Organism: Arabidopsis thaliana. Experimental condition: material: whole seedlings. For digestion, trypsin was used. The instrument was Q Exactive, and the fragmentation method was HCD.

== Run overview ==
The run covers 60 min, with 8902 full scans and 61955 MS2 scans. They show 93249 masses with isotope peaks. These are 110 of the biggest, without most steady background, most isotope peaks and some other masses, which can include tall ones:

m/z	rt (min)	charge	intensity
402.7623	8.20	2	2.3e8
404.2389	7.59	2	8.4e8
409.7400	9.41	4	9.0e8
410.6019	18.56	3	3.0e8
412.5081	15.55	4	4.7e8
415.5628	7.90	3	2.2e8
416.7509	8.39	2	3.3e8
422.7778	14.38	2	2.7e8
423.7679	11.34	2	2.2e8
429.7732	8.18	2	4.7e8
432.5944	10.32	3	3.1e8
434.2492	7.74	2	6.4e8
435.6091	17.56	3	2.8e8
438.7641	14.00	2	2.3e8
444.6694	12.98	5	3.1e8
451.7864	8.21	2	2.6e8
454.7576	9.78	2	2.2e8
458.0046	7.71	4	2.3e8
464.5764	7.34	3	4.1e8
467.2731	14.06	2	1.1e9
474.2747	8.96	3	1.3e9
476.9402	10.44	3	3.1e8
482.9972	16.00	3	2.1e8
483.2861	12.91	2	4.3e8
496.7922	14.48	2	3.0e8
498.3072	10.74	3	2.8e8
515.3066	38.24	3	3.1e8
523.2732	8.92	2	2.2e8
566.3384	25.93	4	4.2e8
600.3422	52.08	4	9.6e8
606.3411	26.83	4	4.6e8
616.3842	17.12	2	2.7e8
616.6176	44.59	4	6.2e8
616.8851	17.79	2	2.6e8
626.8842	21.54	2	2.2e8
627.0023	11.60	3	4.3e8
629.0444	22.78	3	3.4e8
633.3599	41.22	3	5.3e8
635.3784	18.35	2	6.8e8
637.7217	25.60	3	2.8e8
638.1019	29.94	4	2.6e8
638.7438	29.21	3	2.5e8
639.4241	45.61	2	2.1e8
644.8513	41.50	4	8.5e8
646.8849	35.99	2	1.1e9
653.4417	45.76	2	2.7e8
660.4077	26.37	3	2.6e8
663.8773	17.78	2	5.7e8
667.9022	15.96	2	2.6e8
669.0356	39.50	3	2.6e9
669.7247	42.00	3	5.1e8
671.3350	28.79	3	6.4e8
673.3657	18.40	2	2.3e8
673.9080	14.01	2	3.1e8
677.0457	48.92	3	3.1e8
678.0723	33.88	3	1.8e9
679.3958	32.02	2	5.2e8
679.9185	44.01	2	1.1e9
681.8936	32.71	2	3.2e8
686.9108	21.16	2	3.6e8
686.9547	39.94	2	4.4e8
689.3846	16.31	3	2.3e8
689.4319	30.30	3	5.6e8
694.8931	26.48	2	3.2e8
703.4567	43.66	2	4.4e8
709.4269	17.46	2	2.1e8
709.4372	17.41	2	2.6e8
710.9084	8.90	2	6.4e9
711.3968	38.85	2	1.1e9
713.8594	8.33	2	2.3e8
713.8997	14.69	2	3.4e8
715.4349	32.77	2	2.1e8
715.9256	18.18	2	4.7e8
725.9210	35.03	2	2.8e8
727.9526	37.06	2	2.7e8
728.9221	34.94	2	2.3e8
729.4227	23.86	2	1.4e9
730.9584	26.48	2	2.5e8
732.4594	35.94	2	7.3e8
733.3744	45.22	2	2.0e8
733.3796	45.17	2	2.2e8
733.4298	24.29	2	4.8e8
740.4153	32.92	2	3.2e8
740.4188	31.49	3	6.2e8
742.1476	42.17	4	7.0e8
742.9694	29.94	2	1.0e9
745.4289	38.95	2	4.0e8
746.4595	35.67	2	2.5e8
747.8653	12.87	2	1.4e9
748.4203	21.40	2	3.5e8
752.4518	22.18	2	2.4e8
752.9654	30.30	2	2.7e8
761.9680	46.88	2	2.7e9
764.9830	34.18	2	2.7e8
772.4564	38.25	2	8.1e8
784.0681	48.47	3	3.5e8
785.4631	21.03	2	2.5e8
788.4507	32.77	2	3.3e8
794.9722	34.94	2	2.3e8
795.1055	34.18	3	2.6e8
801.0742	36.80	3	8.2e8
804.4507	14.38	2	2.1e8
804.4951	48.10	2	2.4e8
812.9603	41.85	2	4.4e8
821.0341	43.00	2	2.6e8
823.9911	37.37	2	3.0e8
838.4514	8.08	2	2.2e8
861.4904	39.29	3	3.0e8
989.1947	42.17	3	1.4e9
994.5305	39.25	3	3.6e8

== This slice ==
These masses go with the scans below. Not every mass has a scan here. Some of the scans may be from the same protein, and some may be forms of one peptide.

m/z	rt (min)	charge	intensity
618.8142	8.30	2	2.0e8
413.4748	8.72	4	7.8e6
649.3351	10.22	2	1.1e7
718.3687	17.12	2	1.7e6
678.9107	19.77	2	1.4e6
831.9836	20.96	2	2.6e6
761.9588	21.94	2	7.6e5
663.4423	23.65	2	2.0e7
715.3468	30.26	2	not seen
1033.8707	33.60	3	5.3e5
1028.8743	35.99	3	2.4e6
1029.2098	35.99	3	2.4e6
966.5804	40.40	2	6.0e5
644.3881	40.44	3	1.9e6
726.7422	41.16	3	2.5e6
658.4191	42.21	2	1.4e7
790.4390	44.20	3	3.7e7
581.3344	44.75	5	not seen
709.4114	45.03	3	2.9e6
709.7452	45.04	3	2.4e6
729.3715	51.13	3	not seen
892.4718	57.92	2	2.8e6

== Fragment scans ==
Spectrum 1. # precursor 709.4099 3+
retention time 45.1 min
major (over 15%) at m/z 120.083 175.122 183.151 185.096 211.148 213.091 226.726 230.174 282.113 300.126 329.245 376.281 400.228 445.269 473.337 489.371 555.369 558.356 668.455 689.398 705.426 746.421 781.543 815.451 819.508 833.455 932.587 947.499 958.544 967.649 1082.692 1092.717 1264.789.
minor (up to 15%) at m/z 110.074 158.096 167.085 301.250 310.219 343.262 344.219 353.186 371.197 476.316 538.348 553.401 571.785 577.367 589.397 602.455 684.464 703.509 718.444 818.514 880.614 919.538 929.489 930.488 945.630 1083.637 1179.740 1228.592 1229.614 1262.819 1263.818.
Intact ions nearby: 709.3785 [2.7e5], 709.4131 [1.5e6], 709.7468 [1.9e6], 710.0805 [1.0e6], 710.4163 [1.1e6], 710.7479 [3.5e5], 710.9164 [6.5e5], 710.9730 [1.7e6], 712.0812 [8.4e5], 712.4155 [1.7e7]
Assignments: {"158.096": "y1-NH3", "175.122": "y1", "183.151": "int. LP-CO", "185.096": "int. PD-CO", "211.148": "int. LP", "213.091": "int. PD", "230.174": "intact tag", "282.113": "int. PDS-H2O", "300.126": "int. PDS", "310.219": "int. PLV", "344.219": "b1", "445.269": "b2", "538.348": "y5-NH3", "555.369": "y5", "558.356": "b3", "668.455": "y6", "689.398": "b4", "746.421": "b5", "781.543": "y7", "815.451": "b6-H2O", "833.455": "b6", "880.614": "y8", "929.489": "b7-H2O", "930.488": "b7-H2O+i", "947.499": "b7", "967.649": "y9", "1179.740": "y11"}
Best hit: (tmt)-NTLMGSNPDSVLLPLVAR
Match probability: 99%
Other candidates: none in contention
Source protein: Probable transmembrane GTPase FZO-like, chloroplastic (FZL, Q1KPV0)

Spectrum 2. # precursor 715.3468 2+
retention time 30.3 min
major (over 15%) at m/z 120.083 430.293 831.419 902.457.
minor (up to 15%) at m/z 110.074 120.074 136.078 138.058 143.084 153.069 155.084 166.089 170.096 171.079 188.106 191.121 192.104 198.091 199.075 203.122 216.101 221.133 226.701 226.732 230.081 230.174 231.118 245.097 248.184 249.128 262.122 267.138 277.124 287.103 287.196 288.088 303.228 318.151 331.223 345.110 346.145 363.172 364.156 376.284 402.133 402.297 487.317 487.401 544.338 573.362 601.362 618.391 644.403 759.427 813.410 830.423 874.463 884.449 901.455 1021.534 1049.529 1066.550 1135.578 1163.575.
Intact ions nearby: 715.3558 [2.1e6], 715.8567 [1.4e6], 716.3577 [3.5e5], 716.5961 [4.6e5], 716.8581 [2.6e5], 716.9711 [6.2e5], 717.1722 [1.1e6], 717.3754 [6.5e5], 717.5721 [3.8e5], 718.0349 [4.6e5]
Assignments: {"120.083": "Imm-F", "166.089": "y1", "188.106": "int. NT-CO", "198.091": "int. NT-H2O", "216.101": "int. NT", "230.081": "int. GGD", "230.174": "intact tag", "249.128": "y2-H2O", "262.122": "int. FN", "267.138": "y2", "287.103": "int. GGGD", "288.088": "int. GDD", "303.228": "a1", "331.223": "b1", "345.110": "int. GGDD", "363.172": "y3-H2O", "364.156": "y3-NH3", "402.297": "a2", "430.293": "b2", "487.317": "b3", "544.338": "b4", "573.362": "a5", "601.362": "b5", "813.410": "b7-H2O", "831.419": "b7", "874.463": "a8", "884.449": "b8-H2O", "902.457": "b8", "1021.534": "a9", "1049.529": "b9", "1135.578": "a10", "1163.575": "b10"}
Best hit: (tmt)-TVGGGDDAFNTF
Match probability: 90%
Other candidates: none in contention
Source protein: Tubulin alpha-2 chain (TUBA2, B9DGT7) (or a close relative)

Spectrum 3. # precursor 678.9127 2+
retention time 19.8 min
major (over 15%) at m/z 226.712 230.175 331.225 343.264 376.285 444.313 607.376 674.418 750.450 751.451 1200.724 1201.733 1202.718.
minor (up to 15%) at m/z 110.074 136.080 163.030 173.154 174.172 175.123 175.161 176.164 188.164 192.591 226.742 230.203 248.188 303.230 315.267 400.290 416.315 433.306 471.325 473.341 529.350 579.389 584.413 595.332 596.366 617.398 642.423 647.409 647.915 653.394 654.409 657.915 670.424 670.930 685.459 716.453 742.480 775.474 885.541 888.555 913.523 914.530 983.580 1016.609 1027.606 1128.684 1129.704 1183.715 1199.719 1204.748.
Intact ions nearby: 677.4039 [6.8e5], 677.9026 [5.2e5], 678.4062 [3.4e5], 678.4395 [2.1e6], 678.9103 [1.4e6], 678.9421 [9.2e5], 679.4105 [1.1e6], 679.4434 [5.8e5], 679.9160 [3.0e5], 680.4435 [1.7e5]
Assignments: {"136.080": "Imm-Y", "230.175": "intact tag", "303.230": "a1", "331.225": "b1", "376.285": "y1", "416.315": "a2", "444.313": "b2", "579.389": "a3", "596.366": "y3", "607.376": "b3", "653.394": "y4", "750.450": "y5", "913.523": "y6"}
Best hit: (tmt)-TLYPGGYK(tmt)
Match probability: 99%
Other candidates: none in contention
Source protein: Probable transmembrane GTPase FZO-like, chloroplastic (FZL, Q1KPV0)

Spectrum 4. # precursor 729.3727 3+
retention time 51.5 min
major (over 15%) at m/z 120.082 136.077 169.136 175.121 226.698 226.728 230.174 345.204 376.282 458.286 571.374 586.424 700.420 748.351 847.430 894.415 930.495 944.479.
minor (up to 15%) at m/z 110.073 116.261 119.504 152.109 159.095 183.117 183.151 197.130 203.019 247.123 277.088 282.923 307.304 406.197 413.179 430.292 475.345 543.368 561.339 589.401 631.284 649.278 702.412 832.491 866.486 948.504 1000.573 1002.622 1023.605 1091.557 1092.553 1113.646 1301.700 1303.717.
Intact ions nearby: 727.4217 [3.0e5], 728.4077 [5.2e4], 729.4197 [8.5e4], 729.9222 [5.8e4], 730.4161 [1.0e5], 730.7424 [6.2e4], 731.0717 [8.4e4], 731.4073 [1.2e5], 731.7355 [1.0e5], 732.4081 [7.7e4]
Assignments: {"120.082": "Imm-F", "169.136": "int. PV-CO", "175.121": "y1", "197.130": "int. PV", "230.174": "intact tag", "277.088": "int. EM(ox)", "345.204": "b1", "406.197": "y3", "430.292": "a2", "458.286": "b2", "543.368": "a3", "571.374": "b3", "631.284": "y5-H2O", "649.278": "y5", "700.420": "b4", "748.351": "y6", "930.495": "b6-H2O", "944.479": "y8", "948.504": "b6", "1091.557": "y9", "1092.553": "y9+i"}
Best hit: (tmt)-DIIEM(ox)TFFPVVNEAC(cam)R
Match probability: 99%
Other candidates: none in contention
Source protein: Peroxisomal fatty acid beta-oxidation multifunctional protein MFP2 (MFP2, Q9ZPI5)

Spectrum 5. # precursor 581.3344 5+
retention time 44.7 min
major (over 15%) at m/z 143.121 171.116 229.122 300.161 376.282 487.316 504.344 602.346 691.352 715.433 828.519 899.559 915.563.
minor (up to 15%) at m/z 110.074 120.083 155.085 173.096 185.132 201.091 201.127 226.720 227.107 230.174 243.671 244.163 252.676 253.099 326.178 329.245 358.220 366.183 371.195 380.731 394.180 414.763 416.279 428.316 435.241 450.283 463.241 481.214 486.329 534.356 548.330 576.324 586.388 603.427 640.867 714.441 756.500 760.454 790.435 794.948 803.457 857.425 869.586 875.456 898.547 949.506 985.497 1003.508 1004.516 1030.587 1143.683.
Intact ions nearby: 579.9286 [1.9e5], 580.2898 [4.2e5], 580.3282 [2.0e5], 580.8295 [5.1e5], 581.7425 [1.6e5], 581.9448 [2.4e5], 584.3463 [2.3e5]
Assignments: {"110.074": "Imm-H", "143.121": "int. VA-CO", "171.116": "int. VA", "173.096": "int. EA-CO", "185.132": "int. IA", "201.091": "int. EA", "201.127": "int. DI-CO", "229.122": "int. DI", "230.174": "intact tag", "244.163": "y2-NH3^2", "252.676": "y2^2", "253.099": "int. DH", "300.161": "int. ADI", "326.178": "int. PLD", "366.183": "int. LDH", "371.195": "int. AVEA", "376.282": "y1", "416.279": "b2", "463.241": "int. PLDH", "481.214": "int. DHID", "486.329": "y2-H2O", "487.316": "b3", "504.344": "y2", "576.324": "int. PLDHI", "586.388": "y3-NH3", "602.346": "b4", "640.867": "y9^2", "691.352": "int. PLDHID", "714.441": "y4-NH3", "715.433": "b5", "794.948": "y12-NH3^2", "803.457": "y12^2", "828.519": "b6", "899.559": "b7", "915.563": "y6", "1030.587": "y7", "1143.683": "y8"}
Best hit: (tmt)-SVADIIAVEAVPLDHIDPSQVQK(tmt)
Match probability: 90%
Other candidates: none in contention
Source protein: ATP synthase subunit delta', mitochondrial (At5g47030, Q96252)

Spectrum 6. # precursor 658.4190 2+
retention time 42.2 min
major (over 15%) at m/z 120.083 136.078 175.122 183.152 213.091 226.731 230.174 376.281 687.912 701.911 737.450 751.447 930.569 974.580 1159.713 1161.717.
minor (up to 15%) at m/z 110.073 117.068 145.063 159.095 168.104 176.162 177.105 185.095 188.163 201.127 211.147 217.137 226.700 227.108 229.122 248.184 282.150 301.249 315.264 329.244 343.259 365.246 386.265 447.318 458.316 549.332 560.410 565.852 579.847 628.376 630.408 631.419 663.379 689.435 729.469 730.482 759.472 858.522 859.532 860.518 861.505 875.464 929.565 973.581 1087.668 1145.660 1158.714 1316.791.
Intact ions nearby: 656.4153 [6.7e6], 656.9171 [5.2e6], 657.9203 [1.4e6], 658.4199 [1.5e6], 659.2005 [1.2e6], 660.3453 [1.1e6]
Assignments: {"175.122": "y1", "230.174": "intact tag", "315.264": "a1", "343.259": "b1", "458.316": "y4", "630.408": "b4", "631.419": "b4+i", "858.522": "b6", "929.565": "b7", "973.581": "y9"}
Best hit: (tmt)-LLSSVEALVR
Match probability: 90%
Other candidates: none in contention
Source protein: Probable transmembrane GTPase FZO-like, chloroplastic (FZL, Q1KPV0)

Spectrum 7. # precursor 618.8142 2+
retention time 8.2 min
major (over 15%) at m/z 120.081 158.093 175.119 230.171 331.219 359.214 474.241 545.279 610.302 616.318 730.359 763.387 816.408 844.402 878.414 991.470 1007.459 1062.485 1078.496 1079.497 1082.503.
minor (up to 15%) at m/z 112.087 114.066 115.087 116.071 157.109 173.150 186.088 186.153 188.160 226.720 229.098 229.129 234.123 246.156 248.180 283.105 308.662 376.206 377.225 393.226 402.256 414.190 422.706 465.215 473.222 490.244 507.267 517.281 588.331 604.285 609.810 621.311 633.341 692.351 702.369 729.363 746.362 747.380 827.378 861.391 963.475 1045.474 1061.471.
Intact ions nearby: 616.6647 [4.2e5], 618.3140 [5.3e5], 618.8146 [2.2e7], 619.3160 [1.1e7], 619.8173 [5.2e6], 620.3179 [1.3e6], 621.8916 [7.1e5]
Assignments: {"112.087": "Imm-R-NH3", "120.081": "Imm-F", "157.109": "y1-H2O", "158.093": "y1-NH3", "175.119": "y1", "186.088": "int. AN", "229.098": "int. NN", "229.129": "y2-NH3", "230.171": "intact tag", "246.156": "y2", "331.219": "a1", "359.214": "b1", "393.226": "y3", "474.241": "b2", "490.244": "y4-NH3", "507.267": "y4", "517.281": "a3", "545.279": "b3", "604.285": "y5-NH3", "609.810": "precursor-H2O^2", "610.302": "precursor-NH3^2", "616.318": "b4", "621.311": "y5", "692.351": "y6", "702.369": "a5", "730.359": "b5", "746.362": "y7-NH3", "763.387": "y7", "816.408": "a6", "827.378": "b6-NH3", "844.402": "b6", "861.391": "y8-NH3", "878.414": "y8", "963.475": "a7", "991.470": "b7", "1045.474": "b8-NH3"}
Best hit: (tmt)-EDAANNFAR
Match probability: 90%
Other candidates: none in contention
Source protein: Tubulin alpha-2 chain (TUBA2, B9DGT7) (or a close relative)

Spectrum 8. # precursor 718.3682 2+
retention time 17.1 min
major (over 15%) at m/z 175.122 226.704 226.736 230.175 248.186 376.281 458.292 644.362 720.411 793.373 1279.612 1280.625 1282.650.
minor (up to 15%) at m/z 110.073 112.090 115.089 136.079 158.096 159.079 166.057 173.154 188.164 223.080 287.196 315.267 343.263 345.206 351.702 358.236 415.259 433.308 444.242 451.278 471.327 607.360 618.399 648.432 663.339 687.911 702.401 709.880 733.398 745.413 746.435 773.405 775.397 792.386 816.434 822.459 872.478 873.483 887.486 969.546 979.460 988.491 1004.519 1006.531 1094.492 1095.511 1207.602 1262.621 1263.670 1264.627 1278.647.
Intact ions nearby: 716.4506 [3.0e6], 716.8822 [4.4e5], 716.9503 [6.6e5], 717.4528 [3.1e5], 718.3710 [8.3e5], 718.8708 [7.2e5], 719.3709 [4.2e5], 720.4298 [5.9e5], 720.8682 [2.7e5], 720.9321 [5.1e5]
Assignments: {"112.090": "Imm-R-NH3", "158.096": "y1-NH3", "175.122": "y1", "230.175": "intact tag", "315.267": "a1", "343.263": "b1", "458.292": "b2", "644.362": "b4", "663.339": "y6", "745.413": "a5", "773.405": "b5", "792.386": "y7", "872.478": "b6"}
Best hit: (tmt)-LDADEVMSGNR
Match probability: 99%
Other candidates: none in contention
Source protein: Probable transmembrane GTPase FZO-like, chloroplastic (FZL, Q1KPV0)

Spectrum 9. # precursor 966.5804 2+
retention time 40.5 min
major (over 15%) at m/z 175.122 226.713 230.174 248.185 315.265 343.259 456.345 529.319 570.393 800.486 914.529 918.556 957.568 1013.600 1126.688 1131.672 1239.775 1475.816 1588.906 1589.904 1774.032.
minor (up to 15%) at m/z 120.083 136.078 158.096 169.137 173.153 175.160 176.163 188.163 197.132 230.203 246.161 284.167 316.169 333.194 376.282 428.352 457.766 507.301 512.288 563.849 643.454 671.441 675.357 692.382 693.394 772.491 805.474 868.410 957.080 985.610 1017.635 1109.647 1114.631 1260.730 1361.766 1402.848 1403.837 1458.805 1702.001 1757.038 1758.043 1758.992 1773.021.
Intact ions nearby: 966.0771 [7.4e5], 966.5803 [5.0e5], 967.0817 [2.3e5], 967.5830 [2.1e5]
Assignments: {"136.078": "Imm-Y", "158.096": "y1-NH3", "169.137": "int. PV-CO", "175.122": "y1", "197.132": "int. PV", "230.174": "intact tag", "246.161": "y2", "284.167": "int. PVS", "315.265": "a1", "316.169": "y3-NH3", "333.194": "y3", "343.259": "b1", "428.352": "a2", "456.345": "b2", "512.288": "y5-NH3", "529.319": "y5", "570.393": "b3", "643.454": "a4", "671.441": "b4", "675.357": "y6-NH3", "692.382": "y6", "693.394": "y6+i", "772.491": "a5", "800.486": "b5", "805.474": "y7", "914.529": "b6", "918.556": "y8", "957.080": "precursor-H2O^2", "957.568": "precursor-NH3^2", "985.610": "a7", "1013.600": "b7", "1017.635": "y9", "1126.688": "b8", "1131.672": "y10", "1239.775": "b9", "1260.730": "y11", "1361.766": "y12", "1402.848": "b10", "1403.837": "b10+i", "1475.816": "y13", "1588.906": "y14", "1589.904": "y14+i", "1757.038": "b14", "1758.043": "b14+i"}
Best hit: (tmt)-LLNTENVILYPVSAR as its M+1 isotope
Match probability: 99%
Other candidates: none in contention
Source protein: Probable transmembrane GTPase FZO-like, chloroplastic (FZL, Q1KPV0)

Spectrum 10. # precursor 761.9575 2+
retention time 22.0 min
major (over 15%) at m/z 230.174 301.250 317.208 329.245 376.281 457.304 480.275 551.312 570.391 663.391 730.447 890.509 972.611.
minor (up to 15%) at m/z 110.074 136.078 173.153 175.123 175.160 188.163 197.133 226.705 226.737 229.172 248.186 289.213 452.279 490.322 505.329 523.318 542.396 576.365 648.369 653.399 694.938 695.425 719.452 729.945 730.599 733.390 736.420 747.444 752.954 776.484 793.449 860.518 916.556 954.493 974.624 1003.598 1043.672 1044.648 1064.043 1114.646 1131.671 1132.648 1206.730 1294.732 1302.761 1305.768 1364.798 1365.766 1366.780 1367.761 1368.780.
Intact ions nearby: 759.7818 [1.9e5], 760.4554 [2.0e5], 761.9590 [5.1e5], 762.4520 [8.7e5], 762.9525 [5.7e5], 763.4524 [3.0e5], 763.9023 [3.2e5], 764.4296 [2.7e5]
Assignments: {"136.078": "Imm-Y", "230.174": "intact tag", "289.213": "a1", "317.208": "b1", "376.281": "y1", "452.279": "a2", "480.275": "b2", "505.329": "y2", "523.318": "a3", "551.312": "b3", "576.365": "y3", "648.369": "b4", "663.391": "y4", "719.452": "a5", "747.444": "b5", "752.954": "precursor-H2O^2", "776.484": "y5", "860.518": "b6", "972.611": "y7", "1206.730": "y9"}
Best hit: (tmt)-SYAPVISAEK(tmt)
Match probability: 99%
Other candidates: none in contention
Source protein: Tubulin alpha-2 chain (TUBA2, B9DGT7) (or a close relative)

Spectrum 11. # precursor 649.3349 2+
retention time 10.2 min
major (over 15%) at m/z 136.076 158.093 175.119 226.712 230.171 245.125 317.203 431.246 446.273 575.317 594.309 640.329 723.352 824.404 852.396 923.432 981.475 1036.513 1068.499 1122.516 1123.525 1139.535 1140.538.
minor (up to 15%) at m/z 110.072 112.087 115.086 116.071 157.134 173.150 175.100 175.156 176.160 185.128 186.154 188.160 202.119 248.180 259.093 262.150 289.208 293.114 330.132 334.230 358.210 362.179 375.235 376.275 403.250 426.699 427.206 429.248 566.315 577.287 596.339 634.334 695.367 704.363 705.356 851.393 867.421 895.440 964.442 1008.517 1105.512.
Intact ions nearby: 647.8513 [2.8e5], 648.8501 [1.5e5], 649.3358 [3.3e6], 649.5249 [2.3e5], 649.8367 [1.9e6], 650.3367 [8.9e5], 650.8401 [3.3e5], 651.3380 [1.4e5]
Assignments: {"112.087": "Imm-R-NH3", "136.076": "Imm-Y", "157.134": "int. AL-CO", "158.093": "y1-NH3", "175.119": "y1", "185.128": "int. AL", "230.171": "intact tag", "245.125": "y2-NH3", "259.093": "int. EE", "262.150": "y2", "289.208": "a1", "293.114": "int. YE", "317.203": "b1", "330.132": "int. EEA", "358.210": "y3-NH3", "375.235": "y3", "403.250": "a2", "429.248": "y4-NH3", "431.246": "b2", "446.273": "y4", "566.315": "a3", "575.317": "y5", "577.287": "b3-NH3", "594.309": "b3", "640.329": "precursor-H2O^2", "695.367": "a4", "704.363": "y6", "705.356": "y6+i", "723.352": "b4", "824.404": "a5", "852.396": "b5", "867.421": "y7", "895.440": "a6", "923.432": "b6", "964.442": "y8-NH3", "1008.517": "a7", "1036.513": "b7"}
Best hit: (tmt)-SNYEEALSR
Match probability: 90%
Other candidates: none in contention
Source protein: Peroxisomal fatty acid beta-oxidation multifunctional protein MFP2 (MFP2, Q9ZPI5)

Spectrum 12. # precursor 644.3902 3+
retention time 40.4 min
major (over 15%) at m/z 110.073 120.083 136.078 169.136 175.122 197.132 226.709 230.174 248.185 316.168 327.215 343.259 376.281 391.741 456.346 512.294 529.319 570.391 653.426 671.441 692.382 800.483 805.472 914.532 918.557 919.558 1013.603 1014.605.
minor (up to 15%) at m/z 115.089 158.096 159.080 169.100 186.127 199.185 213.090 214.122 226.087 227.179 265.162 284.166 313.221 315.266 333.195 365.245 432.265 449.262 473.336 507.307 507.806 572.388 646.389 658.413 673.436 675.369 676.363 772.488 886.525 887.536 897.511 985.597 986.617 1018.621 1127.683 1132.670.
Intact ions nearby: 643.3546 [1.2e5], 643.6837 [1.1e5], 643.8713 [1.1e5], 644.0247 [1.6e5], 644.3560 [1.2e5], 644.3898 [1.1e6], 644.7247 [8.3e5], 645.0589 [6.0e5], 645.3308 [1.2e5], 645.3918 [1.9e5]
Assignments: {"136.078": "Imm-Y", "158.096": "y1-NH3", "159.080": "int. SA", "169.136": "int. PV-CO", "175.122": "y1", "186.127": "int. NV-CO", "197.132": "int. PV", "199.185": "int. IL-CO", "214.122": "int. NV", "227.179": "int. IL", "230.174": "intact tag", "265.162": "y5^2", "284.166": "int. PVS", "315.266": "a1", "316.168": "y3-NH3", "333.195": "y3", "343.259": "b1", "432.265": "y4", "456.346": "b2", "512.294": "y5-NH3", "529.319": "y5", "570.391": "b3", "653.426": "b4-H2O", "671.441": "b4", "692.382": "y6", "772.488": "a5", "800.483": "b5", "805.472": "y7", "886.525": "a6", "897.511": "b6-NH3", "914.532": "b6", "918.557": "y8", "985.597": "a7", "1013.603": "b7"}
Best hit: (tmt)-LLNTENVILYPVSAR
Match probability: 99%
Other candidates: none in contention
Source protein: Probable transmembrane GTPase FZO-like, chloroplastic (FZL, Q1KPV0)

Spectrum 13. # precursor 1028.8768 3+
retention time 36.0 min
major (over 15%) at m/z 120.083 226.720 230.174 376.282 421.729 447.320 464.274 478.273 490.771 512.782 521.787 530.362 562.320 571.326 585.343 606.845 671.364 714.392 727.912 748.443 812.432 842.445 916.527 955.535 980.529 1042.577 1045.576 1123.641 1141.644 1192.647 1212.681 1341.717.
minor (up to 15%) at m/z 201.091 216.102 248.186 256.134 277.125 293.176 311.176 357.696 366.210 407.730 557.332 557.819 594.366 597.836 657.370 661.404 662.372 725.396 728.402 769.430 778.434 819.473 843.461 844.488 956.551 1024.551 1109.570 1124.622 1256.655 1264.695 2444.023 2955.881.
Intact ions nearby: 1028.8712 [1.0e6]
Assignments: {"120.083": "Imm-F", "201.091": "int. AE", "216.102": "int. TN", "230.174": "intact tag", "256.134": "int. PAS", "277.125": "int. FE", "293.176": "b3^2", "357.696": "b4^2", "376.282": "y1", "421.729": "b5^2", "447.320": "y2", "478.273": "b6^2", "490.771": "y7^2", "512.782": "b7-H2O^2", "521.787": "b7^2", "530.362": "y3-CH4SO", "562.320": "b8-H2O^2", "571.326": "b8^2", "585.343": "b3", "594.366": "y3", "597.836": "b9-H2O^2", "606.845": "b9^2", "661.404": "y4-CH4SO", "662.372": "b10-H2O^2", "671.364": "b10^2", "714.392": "b4", "725.396": "y4", "727.912": "b11^2", "728.402": "b11^2+i", "748.443": "y5-CH4SO", "769.430": "b12-H2O^2", "778.434": "b12^2", "812.432": "y5", "819.473": "y6-CH4SO", "842.445": "b5", "843.461": "b5+i", "916.527": "y7-CH4SO", "955.535": "b6", "956.551": "b6+i", "980.529": "y7", "1024.551": "b7-H2O", "1042.577": "b7", "1045.576": "y8-CH4SO", "1109.570": "y8", "1123.641": "b8-H2O", "1124.622": "b8-NH3", "1141.644": "b8", "1192.647": "y9-CH4SO", "1212.681": "b9", "1256.655": "y9", "1341.717": "b10"}
Best hit: (tmt)-AFHEQLSVAEITNSAFEPASMM(ox)AK(tmt) as its M+1 isotope
Match probability: 90%
Other candidates: none in contention
Source protein: Tubulin alpha-2 chain (TUBA2, B9DGT7) (or a close relative)

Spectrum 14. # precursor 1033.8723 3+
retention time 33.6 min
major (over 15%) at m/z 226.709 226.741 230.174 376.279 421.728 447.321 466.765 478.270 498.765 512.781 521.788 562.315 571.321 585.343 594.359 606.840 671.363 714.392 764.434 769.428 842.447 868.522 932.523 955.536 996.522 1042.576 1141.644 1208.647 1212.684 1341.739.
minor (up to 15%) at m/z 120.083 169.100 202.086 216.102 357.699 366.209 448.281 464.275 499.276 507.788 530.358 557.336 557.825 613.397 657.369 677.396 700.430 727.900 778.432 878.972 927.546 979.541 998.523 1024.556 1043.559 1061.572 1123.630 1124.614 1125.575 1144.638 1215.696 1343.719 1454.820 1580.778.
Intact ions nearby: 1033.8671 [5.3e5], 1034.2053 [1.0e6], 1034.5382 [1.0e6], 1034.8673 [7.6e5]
Assignments: {"120.083": "Imm-F", "169.100": "int. PA", "202.086": "int. NS", "216.102": "int. TN", "230.174": "intact tag", "357.699": "b4^2", "376.279": "y1", "421.728": "b5^2", "447.321": "y2", "448.281": "b2", "466.765": "y7-CH4SO^2", "478.270": "b6^2", "498.765": "y7^2", "512.781": "b7-H2O^2", "521.788": "b7^2", "530.358": "y3-CH4SO", "562.315": "b8-H2O^2", "571.321": "b8^2", "585.343": "b3", "594.359": "y3", "606.840": "b9^2", "671.363": "b10^2", "677.396": "y4-CH4SO", "714.392": "b4", "727.900": "b11^2", "764.434": "y5-CH4SO", "769.428": "b12-H2O^2", "778.432": "b12^2", "842.447": "b5", "878.972": "b14^2", "927.546": "a6", "932.523": "y7-CH4SO", "955.536": "b6", "996.522": "y7", "1024.556": "b7-H2O", "1042.576": "b7", "1043.559": "b17-H2O^2", "1061.572": "y8-CH4SO", "1123.630": "b8-H2O", "1124.614": "b8-NH3", "1125.575": "y8", "1141.644": "b8", "1208.647": "y9-CH4SO", "1212.684": "b9", "1341.739": "b10", "1454.820": "b11"}
Best hit: (tmt)-AFHEQLSVAEITNSAFEPASM(ox)M(ox)AK(tmt)
Match probability: 99%
Other candidates: none in contention
Source protein: Tubulin alpha-2 chain (TUBA2, B9DGT7) (or a close relative)

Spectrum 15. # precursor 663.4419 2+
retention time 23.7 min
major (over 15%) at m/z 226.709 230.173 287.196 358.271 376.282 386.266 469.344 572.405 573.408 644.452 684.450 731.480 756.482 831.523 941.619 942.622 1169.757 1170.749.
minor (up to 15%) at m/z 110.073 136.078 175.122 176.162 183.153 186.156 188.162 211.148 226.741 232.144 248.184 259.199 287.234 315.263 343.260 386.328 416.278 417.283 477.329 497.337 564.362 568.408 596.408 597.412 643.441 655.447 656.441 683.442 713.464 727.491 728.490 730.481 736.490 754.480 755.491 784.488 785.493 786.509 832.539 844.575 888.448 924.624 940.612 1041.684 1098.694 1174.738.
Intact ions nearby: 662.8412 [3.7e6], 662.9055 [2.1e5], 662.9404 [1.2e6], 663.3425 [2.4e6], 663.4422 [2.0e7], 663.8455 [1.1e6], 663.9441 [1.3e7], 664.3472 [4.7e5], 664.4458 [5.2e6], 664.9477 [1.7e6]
Assignments: {"230.173": "intact tag", "259.199": "a1", "287.196": "b1", "358.271": "a2", "376.282": "y1", "386.266": "b2", "568.408": "a4", "572.405": "y3", "596.408": "b4", "643.441": "y4", "655.447": "a5", "656.441": "a5+i", "683.442": "b5", "713.464": "y5-NH3", "730.481": "y5", "754.480": "b6", "940.612": "y7"}
Best hit: (tmt)-GVPLSAPVK(tmt)
Match probability: 99%
Other candidates: none in contention
Source protein: a variant or close relative of Peroxisomal fatty acid beta-oxidation multifunctional protein MFP2 (MFP2, Q9ZPI5)

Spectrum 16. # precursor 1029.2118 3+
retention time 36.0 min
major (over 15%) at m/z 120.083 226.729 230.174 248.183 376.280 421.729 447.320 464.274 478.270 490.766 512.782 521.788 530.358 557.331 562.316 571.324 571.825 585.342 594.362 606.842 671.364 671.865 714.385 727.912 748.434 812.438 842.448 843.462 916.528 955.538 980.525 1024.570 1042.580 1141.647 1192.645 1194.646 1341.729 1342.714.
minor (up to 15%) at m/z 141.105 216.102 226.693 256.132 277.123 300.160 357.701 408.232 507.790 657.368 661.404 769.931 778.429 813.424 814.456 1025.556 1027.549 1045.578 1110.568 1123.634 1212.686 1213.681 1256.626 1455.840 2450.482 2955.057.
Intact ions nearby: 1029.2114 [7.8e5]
Assignments: {"120.083": "Imm-F", "216.102": "int. TN", "230.174": "intact tag", "256.132": "int. PAS", "277.123": "int. FE", "300.160": "int. VAE", "357.701": "b4^2", "376.280": "y1", "421.729": "b5^2", "447.320": "y2", "478.270": "b6^2", "490.766": "y7^2", "512.782": "b7-H2O^2", "521.788": "b7^2", "530.358": "y3-CH4SO", "562.316": "b8-H2O^2", "571.324": "b8^2", "571.825": "b8^2+i", "585.342": "b3", "594.362": "y3", "606.842": "b9^2", "661.404": "y4-CH4SO", "671.364": "b10^2", "671.865": "b10^2+i", "714.385": "b4", "727.912": "b11^2", "748.434": "y5-CH4SO", "769.931": "b12-NH3^2", "778.429": "b12^2", "812.438": "y5", "814.456": "a5", "842.448": "b5", "843.462": "b5+i", "916.528": "y7-CH4SO", "955.538": "b6", "980.525": "y7", "1024.570": "b7-H2O", "1025.556": "b7-NH3", "1042.580": "b7", "1045.578": "y8-CH4SO", "1123.634": "b8-H2O", "1141.647": "b8", "1192.645": "y9-CH4SO", "1194.646": "b9-H2O", "1212.686": "b9", "1213.681": "b9+i", "1256.626": "y9", "1341.729": "b10", "1342.714": "b10+i"}
Best hit: (tmt)-AFHEQLSVAEITNSAFEPASMM(ox)AK(tmt) as its M+2 isotope
Match probability: 90%
Other candidates: none in contention
Source protein: Tubulin alpha-2 chain (TUBA2, B9DGT7) (or a close relative)

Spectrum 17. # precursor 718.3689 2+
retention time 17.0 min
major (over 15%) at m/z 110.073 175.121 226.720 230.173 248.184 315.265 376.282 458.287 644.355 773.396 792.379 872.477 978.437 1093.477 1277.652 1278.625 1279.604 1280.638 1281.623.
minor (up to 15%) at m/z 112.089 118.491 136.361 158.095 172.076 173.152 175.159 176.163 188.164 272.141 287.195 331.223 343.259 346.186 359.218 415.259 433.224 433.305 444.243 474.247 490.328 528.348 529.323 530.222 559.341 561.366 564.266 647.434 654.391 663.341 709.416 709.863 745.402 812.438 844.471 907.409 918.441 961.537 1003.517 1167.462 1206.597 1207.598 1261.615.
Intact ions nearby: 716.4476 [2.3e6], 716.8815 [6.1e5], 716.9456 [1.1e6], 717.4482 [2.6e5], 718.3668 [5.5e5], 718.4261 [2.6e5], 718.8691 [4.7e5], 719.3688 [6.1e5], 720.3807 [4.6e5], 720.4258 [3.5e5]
Same precursor as scan 8 and at about the same time. Recurring here: scan 8's b1, b2, b4, b5, b6, y1, y6 and y7.
Assignments: {"112.089": "Imm-R-NH3", "158.095": "y1-NH3", "175.121": "y1", "230.173": "intact tag", "272.141": "y2-NH3", "315.265": "a1", "343.259": "b1", "346.186": "y3", "433.224": "y4", "458.287": "b2", "529.323": "b3", "564.266": "y5", "644.355": "b4", "663.341": "y6", "709.863": "precursor-NH3^2", "745.402": "a5", "773.396": "b5", "792.379": "y7", "844.471": "a6", "872.477": "b6", "907.409": "y8", "978.437": "y9", "1003.517": "b7", "1093.477": "y10", "1261.615": "b10"}
Best hit: (tmt)-LDADEVMSGNR
Match probability: 99%
Other candidates: none in contention
Source protein: Probable transmembrane GTPase FZO-like, chloroplastic (FZL, Q1KPV0)

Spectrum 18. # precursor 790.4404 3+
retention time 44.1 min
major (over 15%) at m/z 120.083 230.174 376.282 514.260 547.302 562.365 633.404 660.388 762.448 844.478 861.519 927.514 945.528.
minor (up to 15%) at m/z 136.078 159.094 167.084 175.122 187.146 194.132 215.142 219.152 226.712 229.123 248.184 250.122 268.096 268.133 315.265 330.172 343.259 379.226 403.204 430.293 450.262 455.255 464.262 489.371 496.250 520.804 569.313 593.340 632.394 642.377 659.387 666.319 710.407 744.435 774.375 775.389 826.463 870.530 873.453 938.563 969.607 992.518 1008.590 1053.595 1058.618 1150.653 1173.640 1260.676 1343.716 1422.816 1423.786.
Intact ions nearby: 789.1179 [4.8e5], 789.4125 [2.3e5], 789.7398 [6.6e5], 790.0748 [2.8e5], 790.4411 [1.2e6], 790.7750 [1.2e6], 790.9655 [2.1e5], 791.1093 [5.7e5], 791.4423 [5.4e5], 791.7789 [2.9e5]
Assignments: {"120.083": "Imm-F", "159.094": "Imm-W", "187.146": "int. TL-CO", "215.142": "int. TL", "229.123": "int. LD", "230.174": "intact tag", "330.172": "int. TLD", "376.282": "y1", "514.260": "int. PSTLD", "547.302": "b3", "562.365": "y2", "632.394": "a4", "633.404": "y3", "642.377": "b4-H2O", "660.388": "b4", "744.435": "y4-H2O", "762.448": "y4", "826.463": "b6-H2O", "844.478": "b6", "861.519": "y5", "927.514": "b7-H2O", "945.528": "b7", "1008.590": "y6", "1058.618": "b8", "1173.640": "b9", "1260.676": "b10", "1343.716": "b11-H2O"}
Best hit: (tmt)-STELPSTLDSTFVEAWK(tmt)
Match probability: 99%
Other candidates: none in contention
Source protein: ATP synthase subunit delta', mitochondrial (At5g47030, Q96252)

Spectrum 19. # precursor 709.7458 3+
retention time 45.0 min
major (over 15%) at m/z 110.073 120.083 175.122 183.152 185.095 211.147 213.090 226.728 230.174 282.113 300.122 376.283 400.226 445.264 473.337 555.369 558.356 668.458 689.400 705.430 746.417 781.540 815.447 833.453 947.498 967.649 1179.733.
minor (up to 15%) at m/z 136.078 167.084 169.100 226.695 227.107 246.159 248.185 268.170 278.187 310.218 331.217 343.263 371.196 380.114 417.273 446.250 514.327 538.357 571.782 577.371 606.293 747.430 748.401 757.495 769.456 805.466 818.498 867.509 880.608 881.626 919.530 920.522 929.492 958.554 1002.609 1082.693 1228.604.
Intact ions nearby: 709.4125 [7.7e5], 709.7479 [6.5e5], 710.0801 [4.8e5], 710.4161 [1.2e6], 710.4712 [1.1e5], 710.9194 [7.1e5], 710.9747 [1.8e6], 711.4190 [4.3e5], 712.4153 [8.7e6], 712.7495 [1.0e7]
Assignments: {"175.122": "y1", "183.152": "int. LP-CO", "185.095": "int. PD-CO", "211.147": "int. LP", "213.090": "int. PD", "230.174": "intact tag", "246.159": "y2", "278.187": "y5^2", "282.113": "int. PDS-H2O", "300.122": "int. PDS", "310.218": "int. PLV", "417.273": "a2", "445.264": "b2", "555.369": "y5", "558.356": "b3", "668.458": "y6", "689.400": "b4", "746.417": "b5", "747.430": "b5+i", "781.540": "y7", "805.466": "a6", "815.447": "b6-H2O", "833.453": "b6", "880.608": "y8", "881.626": "y8+i", "929.492": "b7-H2O", "947.498": "b7", "967.649": "y9", "1082.693": "y10", "1179.733": "y11", "1228.604": "b10-H2O"}
Best hit: (tmt)-NTLMGSNPDSVLLPLVAR as its M+1 isotope
Match probability: 99%
Other candidates: none in contention
Source protein: Probable transmembrane GTPase FZO-like, chloroplastic (FZL, Q1KPV0)

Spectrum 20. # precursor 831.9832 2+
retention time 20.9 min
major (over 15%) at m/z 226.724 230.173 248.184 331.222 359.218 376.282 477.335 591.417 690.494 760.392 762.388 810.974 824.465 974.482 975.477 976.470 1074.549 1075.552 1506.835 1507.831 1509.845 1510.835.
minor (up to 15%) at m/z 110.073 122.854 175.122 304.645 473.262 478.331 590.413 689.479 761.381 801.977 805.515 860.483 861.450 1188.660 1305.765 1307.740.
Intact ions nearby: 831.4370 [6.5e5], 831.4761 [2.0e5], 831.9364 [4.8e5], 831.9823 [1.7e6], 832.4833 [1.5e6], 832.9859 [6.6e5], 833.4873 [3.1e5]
Assignments: {"230.173": "intact tag", "331.222": "a1", "359.218": "b1", "376.282": "y1", "473.262": "b2", "477.335": "y2", "478.331": "y2+i", "590.413": "y3", "689.479": "y4", "760.392": "b5", "974.482": "b7"}
Best hit: (tmt)-ENTGEVDVLTK(tmt)
Match probability: 99%
Other candidates: none in contention
Source protein: Signal peptidase complex catalytic subunit SEC11 (At1g52600, Q570X6)

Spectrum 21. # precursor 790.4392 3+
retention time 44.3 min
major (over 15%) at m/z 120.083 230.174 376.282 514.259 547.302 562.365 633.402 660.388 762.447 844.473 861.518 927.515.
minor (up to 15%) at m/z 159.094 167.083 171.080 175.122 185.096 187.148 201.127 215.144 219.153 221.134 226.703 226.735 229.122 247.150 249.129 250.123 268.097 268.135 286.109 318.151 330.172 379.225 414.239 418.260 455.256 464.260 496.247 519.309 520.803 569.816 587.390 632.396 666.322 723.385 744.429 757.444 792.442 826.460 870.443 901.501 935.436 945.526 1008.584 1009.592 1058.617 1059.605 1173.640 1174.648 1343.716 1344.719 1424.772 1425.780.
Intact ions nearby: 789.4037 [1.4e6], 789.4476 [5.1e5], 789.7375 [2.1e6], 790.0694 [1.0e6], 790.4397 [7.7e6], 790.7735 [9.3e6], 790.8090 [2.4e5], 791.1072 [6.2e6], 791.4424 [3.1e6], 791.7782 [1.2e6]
Same precursor as scan 18 and at about the same time. Recurring here: that scan's b8, b9, y1, y2, y3, y4, y5 and y6.
Assignments: {"120.083": "Imm-F", "159.094": "Imm-W", "167.083": "int. PS-H2O", "185.096": "int. PS", "187.148": "int. TL-CO", "201.127": "int. LD-CO", "215.144": "int. TL", "219.153": "int. FV-CO", "221.134": "int. TF-CO", "229.122": "int. LD", "230.174": "intact tag", "247.150": "int. FV", "249.129": "int. TF", "330.172": "int. TLD", "376.282": "y1", "418.260": "b2", "514.259": "int. PSTLD", "519.309": "a3", "547.302": "b3", "562.365": "y2", "632.396": "a4", "633.402": "y3", "660.388": "b4", "744.429": "y4-H2O", "757.444": "b5", "762.447": "y4", "826.460": "b6-H2O", "844.473": "b6", "861.518": "y5", "927.515": "b7-H2O", "945.526": "b7", "1008.584": "y6", "1009.592": "y6+i", "1058.617": "b8", "1059.605": "b8+i", "1173.640": "b9", "1174.648": "b9+i", "1343.716": "b11-H2O", "1344.719": "b11-H2O+i"}
Best hit: (tmt)-STELPSTLDSTFVEAWK(tmt)
Match probability: 99%
Other candidates: none in contention
Source protein: ATP synthase subunit delta', mitochondrial (At5g47030, Q96252)

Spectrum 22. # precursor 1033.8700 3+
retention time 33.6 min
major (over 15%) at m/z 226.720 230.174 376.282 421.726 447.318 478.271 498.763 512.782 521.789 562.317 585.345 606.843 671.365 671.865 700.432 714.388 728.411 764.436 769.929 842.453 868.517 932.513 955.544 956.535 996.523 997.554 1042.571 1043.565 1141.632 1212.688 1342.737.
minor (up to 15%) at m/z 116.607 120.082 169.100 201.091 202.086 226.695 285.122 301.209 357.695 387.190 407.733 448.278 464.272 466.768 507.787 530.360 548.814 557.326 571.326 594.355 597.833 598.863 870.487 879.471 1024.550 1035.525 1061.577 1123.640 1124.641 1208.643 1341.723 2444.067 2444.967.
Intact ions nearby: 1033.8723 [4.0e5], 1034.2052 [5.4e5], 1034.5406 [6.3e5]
The same precursor as scan 14 and at about the same time. The peaks in common include that scan's b9^2, b10, b10^2, y1, y2, y3, y7 and y7^2.
Assignments: {"120.082": "Imm-F", "169.100": "int. PA", "201.091": "int. AE", "202.086": "int. NS", "230.174": "intact tag", "301.209": "b1", "357.695": "b4^2", "376.282": "y1", "387.190": "int. SVAE", "421.726": "b5^2", "447.318": "y2", "448.278": "b2", "466.768": "y7-CH4SO^2", "478.271": "b6^2", "498.763": "y7^2", "512.782": "b7-H2O^2", "521.789": "b7^2", "530.360": "y3-CH4SO", "562.317": "b8-H2O^2", "571.326": "b8^2", "585.345": "b3", "594.355": "y3", "597.833": "b9-H2O^2", "606.843": "b9^2", "671.365": "b10^2", "671.865": "b10^2+i", "714.388": "b4", "764.436": "y5-CH4SO", "769.929": "b12-NH3^2", "842.453": "b5", "932.513": "y7-CH4SO", "955.544": "b6", "956.535": "b6+i", "996.523": "y7", "1024.550": "b7-H2O", "1042.571": "b7", "1043.565": "b7+i", "1061.577": "y8-CH4SO", "1123.640": "b8-H2O", "1124.641": "b8-H2O+i", "1141.632": "b8", "1208.643": "y9-CH4SO", "1212.688": "b9", "1341.723": "b10"}
Best hit: (tmt)-AFHEQLSVAEITNSAFEPASM(ox)M(ox)AK(tmt)
Match probability: 99%
Other candidates: none in contention
Source protein: Tubulin alpha-2 chain (TUBA2, B9DGT7) (or a close relative)

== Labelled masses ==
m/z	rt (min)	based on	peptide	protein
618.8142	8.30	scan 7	(tmt)-EDAANNFAR	TUBA2 (or a close relative)
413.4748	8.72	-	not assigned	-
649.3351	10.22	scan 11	(tmt)-SNYEEALSR	MFP2
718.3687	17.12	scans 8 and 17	(tmt)-LDADEVMSGNR	FZL
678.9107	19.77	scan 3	(tmt)-TLYPGGYK(tmt)	FZL
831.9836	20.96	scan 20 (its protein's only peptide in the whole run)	(tmt)-ENTGEVDVLTK(tmt)	Signal peptidase complex catalytic subunit SEC11 (Q570X6) (rests on one peptide)
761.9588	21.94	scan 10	(tmt)-SYAPVISAEK(tmt)	TUBA2 (or a close relative)
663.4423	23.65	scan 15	(tmt)-GVPLSAPVK(tmt)	a variant or close relative of MFP2
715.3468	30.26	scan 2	(tmt)-TVGGGDDAFNTF	TUBA2 (or a close relative)
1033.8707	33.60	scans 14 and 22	(tmt)-AFHEQLSVAEITNSAFEPASM(ox)M(ox)AK(tmt)	TUBA2 (or a close relative)
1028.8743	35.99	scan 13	(tmt)-AFHEQLSVAEITNSAFEPASMM(ox)AK(tmt) as its M+1 isotope	TUBA2 (or a close relative)
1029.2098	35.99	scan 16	(tmt)-AFHEQLSVAEITNSAFEPASMM(ox)AK(tmt) as its M+2 isotope	TUBA2 (or a close relative)
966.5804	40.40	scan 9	(tmt)-LLNTENVILYPVSAR as its M+1 isotope	FZL
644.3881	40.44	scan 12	(tmt)-LLNTENVILYPVSAR	FZL
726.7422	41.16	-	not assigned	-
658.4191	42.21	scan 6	(tmt)-LLSSVEALVR	FZL
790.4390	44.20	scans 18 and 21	(tmt)-STELPSTLDSTFVEAWK(tmt)	At5g47030
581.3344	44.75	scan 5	(tmt)-SVADIIAVEAVPLDHIDPSQVQK(tmt)	At5g47030
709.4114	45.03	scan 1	(tmt)-NTLMGSNPDSVLLPLVAR	FZL
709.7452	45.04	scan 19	(tmt)-NTLMGSNPDSVLLPLVAR as its M+1 isotope	FZL
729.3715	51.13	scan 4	(tmt)-DIIEM(ox)TFFPVVNEAC(cam)R	MFP2
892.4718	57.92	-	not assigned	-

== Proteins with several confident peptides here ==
- Scans 1, 3, 6, 8, 9, 12, 17 and 19: 5 peptides of Probable transmembrane GTPase FZO-like, chloroplastic (FZL, Q1KPV0). These scans cover residues 65-72, 85-95, 172-189, 509-523 and 591-600 of its 912 residues.
- Scans 2, 7, 10, 13, 14, 16 and 22: 4 peptides of Tubulin alpha-2 chain (TUBA2, B9DGT7). These scans cover residues 41-52, 97-105 and 271-304 of its 450 residues. Each could also come from a close relative.
- Scans 4, 11 and 15: 3 peptides of Peroxisomal fatty acid beta-oxidation multifunctional protein MFP2 (MFP2, Q9ZPI5) or of its close relatives.
- Scans 5, 18 and 21: 2 peptides of ATP synthase subunit delta', mitochondrial (At5g47030, Q96252). These scans cover residues 27-43 and 144-166 of its 203 residues.